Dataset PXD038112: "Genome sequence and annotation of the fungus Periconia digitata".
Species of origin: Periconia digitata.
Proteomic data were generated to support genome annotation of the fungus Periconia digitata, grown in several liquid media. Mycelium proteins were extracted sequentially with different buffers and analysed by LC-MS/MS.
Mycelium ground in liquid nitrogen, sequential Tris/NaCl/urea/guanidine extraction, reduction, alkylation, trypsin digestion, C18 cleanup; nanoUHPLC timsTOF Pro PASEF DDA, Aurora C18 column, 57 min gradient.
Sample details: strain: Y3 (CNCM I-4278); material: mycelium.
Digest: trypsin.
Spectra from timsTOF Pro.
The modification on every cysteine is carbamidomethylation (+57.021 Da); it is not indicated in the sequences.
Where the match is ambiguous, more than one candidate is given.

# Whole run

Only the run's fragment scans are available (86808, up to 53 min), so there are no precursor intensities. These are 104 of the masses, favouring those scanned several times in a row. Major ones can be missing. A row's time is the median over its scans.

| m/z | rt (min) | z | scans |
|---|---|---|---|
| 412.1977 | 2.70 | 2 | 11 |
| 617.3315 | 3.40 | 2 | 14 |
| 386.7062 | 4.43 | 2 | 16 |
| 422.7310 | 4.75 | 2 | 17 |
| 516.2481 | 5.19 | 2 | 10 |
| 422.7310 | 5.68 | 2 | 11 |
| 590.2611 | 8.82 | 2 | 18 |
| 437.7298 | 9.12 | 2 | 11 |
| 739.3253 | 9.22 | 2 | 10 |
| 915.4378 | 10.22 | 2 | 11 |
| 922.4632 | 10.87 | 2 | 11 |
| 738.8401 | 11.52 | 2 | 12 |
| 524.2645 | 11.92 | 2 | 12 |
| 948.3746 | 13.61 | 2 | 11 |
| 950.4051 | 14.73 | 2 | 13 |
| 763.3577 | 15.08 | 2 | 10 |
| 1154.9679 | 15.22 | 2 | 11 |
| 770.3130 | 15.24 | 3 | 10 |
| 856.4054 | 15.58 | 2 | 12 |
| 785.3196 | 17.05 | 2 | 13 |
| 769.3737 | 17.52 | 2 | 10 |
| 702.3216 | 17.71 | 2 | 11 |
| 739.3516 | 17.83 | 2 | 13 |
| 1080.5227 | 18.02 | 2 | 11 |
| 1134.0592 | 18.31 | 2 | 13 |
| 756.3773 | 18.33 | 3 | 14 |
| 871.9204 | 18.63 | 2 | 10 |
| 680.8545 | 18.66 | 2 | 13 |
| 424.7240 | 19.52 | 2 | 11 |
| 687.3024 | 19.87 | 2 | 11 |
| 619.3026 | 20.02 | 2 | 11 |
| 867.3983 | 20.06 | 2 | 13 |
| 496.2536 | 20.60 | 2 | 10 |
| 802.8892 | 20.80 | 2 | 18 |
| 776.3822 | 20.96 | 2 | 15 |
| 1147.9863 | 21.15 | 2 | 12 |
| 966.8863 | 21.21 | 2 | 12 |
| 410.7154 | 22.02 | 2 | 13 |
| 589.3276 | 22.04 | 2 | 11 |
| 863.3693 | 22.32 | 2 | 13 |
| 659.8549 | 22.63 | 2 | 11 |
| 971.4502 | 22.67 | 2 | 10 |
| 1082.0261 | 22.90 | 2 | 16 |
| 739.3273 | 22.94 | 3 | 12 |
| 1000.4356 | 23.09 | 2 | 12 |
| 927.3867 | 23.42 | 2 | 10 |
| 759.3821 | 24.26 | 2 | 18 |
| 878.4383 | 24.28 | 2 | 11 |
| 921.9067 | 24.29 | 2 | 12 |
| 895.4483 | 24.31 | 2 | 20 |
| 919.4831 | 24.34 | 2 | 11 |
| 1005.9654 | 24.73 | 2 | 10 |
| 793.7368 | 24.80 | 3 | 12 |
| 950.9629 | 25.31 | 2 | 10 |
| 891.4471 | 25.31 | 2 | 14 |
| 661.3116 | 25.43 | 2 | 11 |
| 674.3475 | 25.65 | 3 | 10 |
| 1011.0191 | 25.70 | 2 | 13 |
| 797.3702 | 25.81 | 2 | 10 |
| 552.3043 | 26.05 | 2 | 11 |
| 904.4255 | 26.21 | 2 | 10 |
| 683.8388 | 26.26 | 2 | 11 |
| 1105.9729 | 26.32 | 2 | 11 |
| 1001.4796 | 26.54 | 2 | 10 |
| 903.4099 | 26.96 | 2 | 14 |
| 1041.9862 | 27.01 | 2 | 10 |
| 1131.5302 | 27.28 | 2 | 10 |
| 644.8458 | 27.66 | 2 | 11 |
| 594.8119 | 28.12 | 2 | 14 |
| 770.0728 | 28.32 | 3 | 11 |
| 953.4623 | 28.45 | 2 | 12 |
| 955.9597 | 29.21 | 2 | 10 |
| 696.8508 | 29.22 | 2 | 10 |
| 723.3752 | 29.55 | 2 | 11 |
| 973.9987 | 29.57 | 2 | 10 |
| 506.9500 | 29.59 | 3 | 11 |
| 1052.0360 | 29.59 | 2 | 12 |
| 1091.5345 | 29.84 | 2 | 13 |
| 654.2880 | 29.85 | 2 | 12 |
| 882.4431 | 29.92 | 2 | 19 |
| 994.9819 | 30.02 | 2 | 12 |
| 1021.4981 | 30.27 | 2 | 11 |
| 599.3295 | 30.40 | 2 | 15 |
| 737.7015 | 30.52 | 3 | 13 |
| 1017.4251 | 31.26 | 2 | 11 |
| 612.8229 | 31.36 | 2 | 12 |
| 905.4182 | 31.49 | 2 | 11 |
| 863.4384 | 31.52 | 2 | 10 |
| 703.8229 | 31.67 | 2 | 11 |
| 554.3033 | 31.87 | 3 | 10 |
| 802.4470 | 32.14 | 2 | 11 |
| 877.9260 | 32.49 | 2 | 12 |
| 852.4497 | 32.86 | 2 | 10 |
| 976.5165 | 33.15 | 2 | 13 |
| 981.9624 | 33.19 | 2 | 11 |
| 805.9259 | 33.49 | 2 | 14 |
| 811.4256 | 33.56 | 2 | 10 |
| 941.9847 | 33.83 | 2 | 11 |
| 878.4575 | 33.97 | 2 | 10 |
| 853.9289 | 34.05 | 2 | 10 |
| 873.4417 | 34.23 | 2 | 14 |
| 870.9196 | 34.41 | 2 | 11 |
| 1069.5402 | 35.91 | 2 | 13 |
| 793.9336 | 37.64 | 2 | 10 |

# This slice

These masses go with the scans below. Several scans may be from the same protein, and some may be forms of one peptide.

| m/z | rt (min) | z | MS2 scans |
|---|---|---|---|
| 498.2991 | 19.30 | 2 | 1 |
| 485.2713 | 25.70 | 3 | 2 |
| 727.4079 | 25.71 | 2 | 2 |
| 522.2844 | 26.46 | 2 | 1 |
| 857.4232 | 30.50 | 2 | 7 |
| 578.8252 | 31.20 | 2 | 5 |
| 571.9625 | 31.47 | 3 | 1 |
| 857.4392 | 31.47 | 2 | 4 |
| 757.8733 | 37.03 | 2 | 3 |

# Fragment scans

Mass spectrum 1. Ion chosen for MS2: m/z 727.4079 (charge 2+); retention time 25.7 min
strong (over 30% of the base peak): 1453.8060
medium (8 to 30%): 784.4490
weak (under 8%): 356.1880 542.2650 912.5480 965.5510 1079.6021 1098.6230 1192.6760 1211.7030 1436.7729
Candidate: NQLWKPVVNIDK (near certain)
Protein: Large ribosomal subunit protein uL15 (PDIGIT_LOCUS4917, A0A9W4UA49)
Marked peaks: 356.1880 = b3 | 542.2650 = b4 | 784.4490 = y7 | 912.5480 = y8 | 965.5510 = b8 | 1079.6021 = b9 | 1098.6230 = y9 | 1192.6760 = b10 | 1211.7030 = y10 | 1453.8060 = precursor

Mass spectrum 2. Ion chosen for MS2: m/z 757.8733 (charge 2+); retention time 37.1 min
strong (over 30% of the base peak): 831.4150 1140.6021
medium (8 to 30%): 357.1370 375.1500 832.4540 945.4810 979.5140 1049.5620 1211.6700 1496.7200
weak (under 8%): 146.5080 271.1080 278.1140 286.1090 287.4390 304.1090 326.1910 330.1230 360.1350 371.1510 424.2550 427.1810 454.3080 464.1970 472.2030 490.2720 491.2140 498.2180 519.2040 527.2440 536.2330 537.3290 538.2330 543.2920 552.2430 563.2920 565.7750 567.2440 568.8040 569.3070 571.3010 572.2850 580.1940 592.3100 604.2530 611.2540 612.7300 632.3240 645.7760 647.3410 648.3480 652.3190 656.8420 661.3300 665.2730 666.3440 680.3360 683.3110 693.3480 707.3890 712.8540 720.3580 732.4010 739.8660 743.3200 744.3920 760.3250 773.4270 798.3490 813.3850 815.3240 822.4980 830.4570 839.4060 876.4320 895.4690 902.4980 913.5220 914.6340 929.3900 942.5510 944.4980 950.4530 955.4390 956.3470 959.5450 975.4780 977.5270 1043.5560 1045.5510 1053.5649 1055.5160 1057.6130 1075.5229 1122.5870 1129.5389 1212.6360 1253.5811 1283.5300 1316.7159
Candidate: SDTAPVINLLDHGY (toss-up)
Protein: Large ribosomal subunit protein uL15 (PDIGIT_LOCUS4917, A0A9W4UA49), if the peptide is right
Marked peaks: 286.1090 = b3-18 | 304.1090 = b3 | 357.1370 = b4-18 | 375.1500 = b4 | 424.2550 = int. PVIN | 472.2030 = b5 | 648.3480 = y12-17^2 | 656.8420 = y12^2 | 666.3440 = b7-18 | 813.3850 = y7-18 | 831.4150 = y7 | 944.4980 = y8 | 1043.5560 = y9 | 1122.5870 = b11-17 | 1140.6021 = y10

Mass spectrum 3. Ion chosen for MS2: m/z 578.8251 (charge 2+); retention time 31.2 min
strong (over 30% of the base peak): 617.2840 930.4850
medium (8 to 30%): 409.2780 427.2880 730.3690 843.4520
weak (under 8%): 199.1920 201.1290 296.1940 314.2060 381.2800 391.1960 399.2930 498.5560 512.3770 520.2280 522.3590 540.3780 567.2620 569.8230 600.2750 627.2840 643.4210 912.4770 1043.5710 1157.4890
Candidate: LLSLIPEESR (near certain)
Protein: Large ribosomal subunit protein uL15 (PDIGIT_LOCUS4917, A0A9W4UA49)
Marked peaks: 296.1940 = b3-18 | 314.2060 = b3 | 391.1960 = y3 | 399.2930 = a4 | 409.2780 = b4-18 | 427.2880 = b4 | 512.3770 = a5 | 520.2280 = y4 | 522.3590 = b5-18 | 540.3780 = b5 | 569.8230 = precursor-18^2 | 617.2840 = y5 | 730.3690 = y6 | 843.4520 = y7 | 912.4770 = y8-18 | 930.4850 = y8 | 1043.5710 = y9

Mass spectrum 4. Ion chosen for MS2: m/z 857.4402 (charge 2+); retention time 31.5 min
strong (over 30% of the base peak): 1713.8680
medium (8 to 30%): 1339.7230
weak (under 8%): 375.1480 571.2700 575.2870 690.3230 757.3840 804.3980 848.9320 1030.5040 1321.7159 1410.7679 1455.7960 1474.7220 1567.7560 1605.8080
Candidate: SDTAPVINLLDHGYAK (very likely)
Protein: Large ribosomal subunit protein uL15 (PDIGIT_LOCUS4917, A0A9W4UA49)
Marked peaks: 375.1480 = b4 | 571.2700 = b6 | 575.2870 = y5 | 690.3230 = y6 | 848.9320 = precursor-17^2 | 1030.5040 = y9 | 1321.7159 = y12-18 | 1339.7230 = y12 | 1410.7679 = y13 | 1567.7560 = b15 | 1713.8680 = precursor

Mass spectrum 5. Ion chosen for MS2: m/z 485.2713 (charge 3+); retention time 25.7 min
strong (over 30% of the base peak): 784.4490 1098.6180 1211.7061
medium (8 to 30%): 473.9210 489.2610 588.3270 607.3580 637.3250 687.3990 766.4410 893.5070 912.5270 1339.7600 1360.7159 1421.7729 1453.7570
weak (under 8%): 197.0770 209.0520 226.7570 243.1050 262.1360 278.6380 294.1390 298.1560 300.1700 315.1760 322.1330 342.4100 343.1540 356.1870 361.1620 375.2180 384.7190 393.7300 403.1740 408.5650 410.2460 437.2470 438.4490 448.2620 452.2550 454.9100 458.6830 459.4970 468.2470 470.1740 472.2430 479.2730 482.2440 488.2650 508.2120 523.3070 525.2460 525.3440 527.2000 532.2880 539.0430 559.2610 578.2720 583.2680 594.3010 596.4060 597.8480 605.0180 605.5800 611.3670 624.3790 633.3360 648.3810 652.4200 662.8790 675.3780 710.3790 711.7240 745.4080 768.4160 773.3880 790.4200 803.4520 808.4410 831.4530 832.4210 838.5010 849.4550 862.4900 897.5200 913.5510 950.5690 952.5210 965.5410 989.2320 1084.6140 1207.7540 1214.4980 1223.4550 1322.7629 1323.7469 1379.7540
Same neutral mass as scan 1, in a different charge state and at about the same time. The peaks in common include scan 1's b3, b8, y7, y8, y9 and y10.
Candidate: NQLWKPVVNIDK (near certain)
Protein: Large ribosomal subunit protein uL15 (PDIGIT_LOCUS4917, A0A9W4UA49)
Marked peaks: 243.1050 = b2 | 262.1360 = y2 | 315.1760 = int. WK | 343.1540 = int. NID | 356.1870 = b3 | 375.2180 = y3 | 448.2620 = y8-17^2 | 472.2430 = y4-17 | 479.2730 = precursor-18^3 | 489.2610 = y4 | 525.2460 = b4-17 | 588.3270 = y5 | 597.8480 = y10-17^2 | 687.3990 = y6 | 766.4410 = y7-18 | 784.4490 = y7 | 849.4550 = b7-17 | 912.5270 = y8 | 965.5410 = b8 | 1098.6180 = y9 | 1211.7061 = y10 | 1339.7600 = y11

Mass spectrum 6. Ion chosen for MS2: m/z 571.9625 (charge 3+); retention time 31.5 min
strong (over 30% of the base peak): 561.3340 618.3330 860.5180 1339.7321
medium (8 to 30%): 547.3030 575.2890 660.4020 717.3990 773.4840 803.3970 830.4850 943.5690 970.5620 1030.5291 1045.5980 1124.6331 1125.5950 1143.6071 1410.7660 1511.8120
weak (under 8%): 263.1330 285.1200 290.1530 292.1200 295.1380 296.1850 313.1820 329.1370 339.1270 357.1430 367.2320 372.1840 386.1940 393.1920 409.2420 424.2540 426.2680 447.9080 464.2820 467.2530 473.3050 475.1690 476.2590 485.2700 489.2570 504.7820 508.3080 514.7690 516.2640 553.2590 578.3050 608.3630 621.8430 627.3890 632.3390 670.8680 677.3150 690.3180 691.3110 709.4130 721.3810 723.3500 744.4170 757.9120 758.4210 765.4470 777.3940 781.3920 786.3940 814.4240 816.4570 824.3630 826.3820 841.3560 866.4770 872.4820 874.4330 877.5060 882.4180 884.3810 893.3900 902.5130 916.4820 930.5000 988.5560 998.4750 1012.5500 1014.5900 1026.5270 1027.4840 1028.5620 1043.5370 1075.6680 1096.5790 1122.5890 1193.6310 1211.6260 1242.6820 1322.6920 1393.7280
Same neutral mass as scan 4, in a different charge state and at about the same time. The peaks in common include scan 4's y5, y6, y12 and y13.
Candidate: SDTAPVINLLDHGYAK (near certain)
Protein: Large ribosomal subunit protein uL15 (PDIGIT_LOCUS4917, A0A9W4UA49)
Marked peaks: 357.1430 = b4-18 | 424.2540 = int. PVIN | 553.2590 = b6-18 | 575.2890 = y5 | 621.8430 = y11^2 | 690.3180 = y6 | 803.3970 = y7 | 916.4820 = y8 | 1030.5291 = y9 | 1125.5950 = y10-18 | 1143.6071 = y10 | 1242.6820 = y11 | 1322.6920 = y12-17 | 1339.7321 = y12 | 1393.7280 = y13-17 | 1410.7660 = y13 | 1511.8120 = y14

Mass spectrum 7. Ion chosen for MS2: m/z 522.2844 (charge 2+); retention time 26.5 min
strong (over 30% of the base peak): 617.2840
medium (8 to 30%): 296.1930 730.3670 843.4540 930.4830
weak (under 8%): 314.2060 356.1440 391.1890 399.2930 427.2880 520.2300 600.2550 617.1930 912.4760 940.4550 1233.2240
Against scan 3, the neutral mass is about 113.08 Da lighter. Recurring here: scan 3's y3, y4, y5, y6, y7 and y8. Shifted by that mass: scan 3's b4 to 314.2060 (b3 here), b5 to 427.2880 (b4 here).
Candidate: LSLIPEESR (near certain)
Protein: Large ribosomal subunit protein uL15 (PDIGIT_LOCUS4917, A0A9W4UA49)
Marked peaks: 296.1930 = b3-18 | 314.2060 = b3 | 356.1440 = int. PEE | 391.1890 = y3 | 399.2930 = a4 | 427.2880 = b4 | 520.2300 = y4 | 600.2550 = y5-17 | 617.2840 = y5 | 730.3670 = y6 | 843.4540 = y7 | 912.4760 = y8-18 | 930.4830 = y8

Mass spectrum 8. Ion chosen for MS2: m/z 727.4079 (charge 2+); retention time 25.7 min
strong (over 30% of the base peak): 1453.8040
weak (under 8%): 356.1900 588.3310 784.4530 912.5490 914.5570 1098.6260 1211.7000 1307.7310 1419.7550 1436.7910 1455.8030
The same precursor as scan 1 and at about the same time. The peaks in common include scan 1's b3, y7, y8, y9 and y10.
Candidate: NQLWKPVVNIDK (near certain)
Protein: Large ribosomal subunit protein uL15 (PDIGIT_LOCUS4917, A0A9W4UA49)
Marked peaks: 356.1900 = b3 | 588.3310 = y5 | 784.4530 = y7 | 912.5490 = y8 | 1098.6260 = y9 | 1211.7000 = y10 | 1453.8040 = precursor

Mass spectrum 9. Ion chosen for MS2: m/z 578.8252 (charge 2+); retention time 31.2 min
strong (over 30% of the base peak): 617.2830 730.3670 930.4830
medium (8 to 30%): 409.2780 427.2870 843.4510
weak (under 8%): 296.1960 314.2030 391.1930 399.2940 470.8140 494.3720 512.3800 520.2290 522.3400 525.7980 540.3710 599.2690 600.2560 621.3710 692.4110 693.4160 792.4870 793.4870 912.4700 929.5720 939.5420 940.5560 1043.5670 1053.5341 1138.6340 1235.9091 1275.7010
Same precursor as scan 3 and at about the same time. Shared peaks include that scan's b5, y3, y4, y5, y6, y7, y8 and y9.
Candidate: LLSLIPEESR (near certain)
Protein: Large ribosomal subunit protein uL15 (PDIGIT_LOCUS4917, A0A9W4UA49)
Marked peaks: 296.1960 = b3-18 | 314.2030 = b3 | 391.1930 = y3 | 399.2940 = a4 | 409.2780 = b4-18 | 427.2870 = b4 | 512.3800 = a5 | 520.2290 = y4 | 540.3710 = b5 | 599.2690 = y5-18 | 600.2560 = y5-17 | 617.2830 = y5 | 730.3670 = y6 | 843.4510 = y7 | 912.4700 = y8-18 | 930.4830 = y8 | 1043.5670 = y9

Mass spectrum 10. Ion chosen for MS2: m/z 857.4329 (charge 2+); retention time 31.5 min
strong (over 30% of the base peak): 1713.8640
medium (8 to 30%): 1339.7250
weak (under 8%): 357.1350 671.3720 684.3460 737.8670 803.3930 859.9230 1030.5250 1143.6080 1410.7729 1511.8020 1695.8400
Same neutral mass as scan 6, in a different charge state and at about the same time. Recurring here: scan 6's y7, y9, y10, y12, y13 and y14.
Candidate: SDTAPVINLLDHGYAK (very likely)
Protein: Large ribosomal subunit protein uL15 (PDIGIT_LOCUS4917, A0A9W4UA49)
Marked peaks: 357.1350 = b4-18 | 684.3460 = b7 | 803.3930 = y7 | 1030.5250 = y9 | 1143.6080 = y10 | 1339.7250 = y12 | 1410.7729 = y13 | 1511.8020 = y14 | 1713.8640 = precursor

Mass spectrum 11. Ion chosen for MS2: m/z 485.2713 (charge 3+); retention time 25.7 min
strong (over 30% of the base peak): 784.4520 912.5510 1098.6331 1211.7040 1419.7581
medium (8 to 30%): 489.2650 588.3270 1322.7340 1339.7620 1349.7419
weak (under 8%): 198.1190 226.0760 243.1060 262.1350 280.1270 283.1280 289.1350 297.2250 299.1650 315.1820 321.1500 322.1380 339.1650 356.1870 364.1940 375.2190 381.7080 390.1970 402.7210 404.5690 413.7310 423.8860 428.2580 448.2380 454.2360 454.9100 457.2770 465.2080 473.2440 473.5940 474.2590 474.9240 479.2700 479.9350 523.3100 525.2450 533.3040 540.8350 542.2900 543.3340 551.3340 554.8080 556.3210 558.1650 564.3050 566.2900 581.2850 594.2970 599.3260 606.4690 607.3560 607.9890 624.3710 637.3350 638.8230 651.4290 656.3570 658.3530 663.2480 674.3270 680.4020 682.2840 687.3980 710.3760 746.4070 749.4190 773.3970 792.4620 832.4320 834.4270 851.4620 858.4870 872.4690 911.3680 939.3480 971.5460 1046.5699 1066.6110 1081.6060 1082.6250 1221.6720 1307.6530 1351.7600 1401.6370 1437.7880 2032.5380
The same precursor as scan 5 and at about the same time. Shared peaks include that scan's y3, y4, y5, y6, y7, y9, y10 and y11.
Candidate: NQLWKPVVNIDK (near certain)
Protein: Large ribosomal subunit protein uL15 (PDIGIT_LOCUS4917, A0A9W4UA49)
Marked peaks: 226.0760 = b2-17 | 243.1060 = b2 | 262.1350 = y2 | 339.1650 = b3-17 | 356.1870 = b3 | 375.2190 = y3 | 479.2700 = precursor-18^3 | 489.2650 = y4 | 525.2450 = b4-17 | 556.3210 = int. QLWK | 588.3270 = y5 | 687.3980 = y6 | 749.4190 = b6-18 | 784.4520 = y7 | 912.5510 = y8 | 1081.6060 = y9-17 | 1098.6331 = y9 | 1211.7040 = y10 | 1322.7340 = y11-17 | 1339.7620 = y11

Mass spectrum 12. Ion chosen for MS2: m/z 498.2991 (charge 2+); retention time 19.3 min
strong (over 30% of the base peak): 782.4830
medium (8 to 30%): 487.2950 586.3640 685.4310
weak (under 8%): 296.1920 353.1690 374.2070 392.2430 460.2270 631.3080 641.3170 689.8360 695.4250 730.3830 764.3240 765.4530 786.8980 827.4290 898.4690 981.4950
Candidate: NVPVVIQAR (near certain)
Protein: Large ribosomal subunit protein uL15 (PDIGIT_LOCUS4917, A0A9W4UA49)
Marked peaks: 487.2950 = y4 | 586.3640 = y5 | 685.4310 = y6 | 765.4530 = y7-17 | 782.4830 = y7

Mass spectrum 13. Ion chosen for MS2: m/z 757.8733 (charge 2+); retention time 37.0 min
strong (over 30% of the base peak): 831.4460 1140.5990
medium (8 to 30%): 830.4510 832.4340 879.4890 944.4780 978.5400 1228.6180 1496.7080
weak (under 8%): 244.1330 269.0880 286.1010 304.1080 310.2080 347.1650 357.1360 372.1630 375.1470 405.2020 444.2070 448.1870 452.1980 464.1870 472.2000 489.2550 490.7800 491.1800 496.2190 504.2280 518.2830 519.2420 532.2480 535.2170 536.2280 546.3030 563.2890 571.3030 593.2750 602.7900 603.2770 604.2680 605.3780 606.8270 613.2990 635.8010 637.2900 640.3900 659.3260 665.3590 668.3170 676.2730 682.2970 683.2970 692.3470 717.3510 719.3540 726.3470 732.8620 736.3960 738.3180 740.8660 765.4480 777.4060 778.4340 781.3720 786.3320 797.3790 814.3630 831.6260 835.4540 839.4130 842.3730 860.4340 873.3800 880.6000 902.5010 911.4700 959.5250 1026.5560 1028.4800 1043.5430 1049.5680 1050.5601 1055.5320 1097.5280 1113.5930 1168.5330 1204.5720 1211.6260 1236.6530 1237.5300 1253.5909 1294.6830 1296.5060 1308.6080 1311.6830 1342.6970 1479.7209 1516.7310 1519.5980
Compared with scan 10, the neutral mass is about 199.12 Da lighter. Moved by the same mass: that scan's y7 to 604.2680 (y5 here), y10 to 944.4780 (y8 here), y12 to 1140.5990 (y10 here).
Candidate: SDTAPVINLLDHGY (near certain)
Protein: Large ribosomal subunit protein uL15 (PDIGIT_LOCUS4917, A0A9W4UA49)
Marked peaks: 286.1010 = b3-18 | 304.1080 = b3 | 310.2080 = int. PVI | 357.1360 = b4-18 | 375.1470 = b4 | 444.2070 = a5 | 472.2000 = b5 | 491.1800 = y4 | 604.2680 = y5 | 717.3510 = y6 | 781.3720 = b8-17 | 814.3630 = y7-17 | 911.4700 = b9 | 944.4780 = y8 | 1043.5430 = y9 | 1140.5990 = y10 | 1211.6260 = y11 | 1294.6830 = y12-18

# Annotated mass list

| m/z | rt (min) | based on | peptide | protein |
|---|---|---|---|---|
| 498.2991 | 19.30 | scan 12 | NVPVVIQAR | Large ribosomal subunit protein uL15 (A0A9W4UA49) |
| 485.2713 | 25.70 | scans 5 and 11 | NQLWKPVVNIDK | Large ribosomal subunit protein uL15 (A0A9W4UA49) |
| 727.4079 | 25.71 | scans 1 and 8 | NQLWKPVVNIDK | Large ribosomal subunit protein uL15 (A0A9W4UA49) |
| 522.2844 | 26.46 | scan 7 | LSLIPEESR | Large ribosomal subunit protein uL15 (A0A9W4UA49) |
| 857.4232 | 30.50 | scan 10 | SDTAPVINLLDHGYAK | Large ribosomal subunit protein uL15 (A0A9W4UA49) |
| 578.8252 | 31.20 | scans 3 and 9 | LLSLIPEESR | Large ribosomal subunit protein uL15 (A0A9W4UA49) |
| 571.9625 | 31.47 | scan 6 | SDTAPVINLLDHGYAK | Large ribosomal subunit protein uL15 (A0A9W4UA49) |
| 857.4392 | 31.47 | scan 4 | SDTAPVINLLDHGYAK | Large ribosomal subunit protein uL15 (A0A9W4UA49) |
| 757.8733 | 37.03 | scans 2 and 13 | SDTAPVINLLDHGY | Large ribosomal subunit protein uL15 (A0A9W4UA49) |

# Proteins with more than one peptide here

- Scans 1, 3, 4, 5, 6, 7, 8, 9, 10, 11, 12 and 13: 6 peptides of Large ribosomal subunit protein uL15 (PDIGIT_LOCUS4917, A0A9W4UA49). These scans cover residues 66-87, 97-112 and 120-128 of its 149 residues. Scan 2 may belong here too.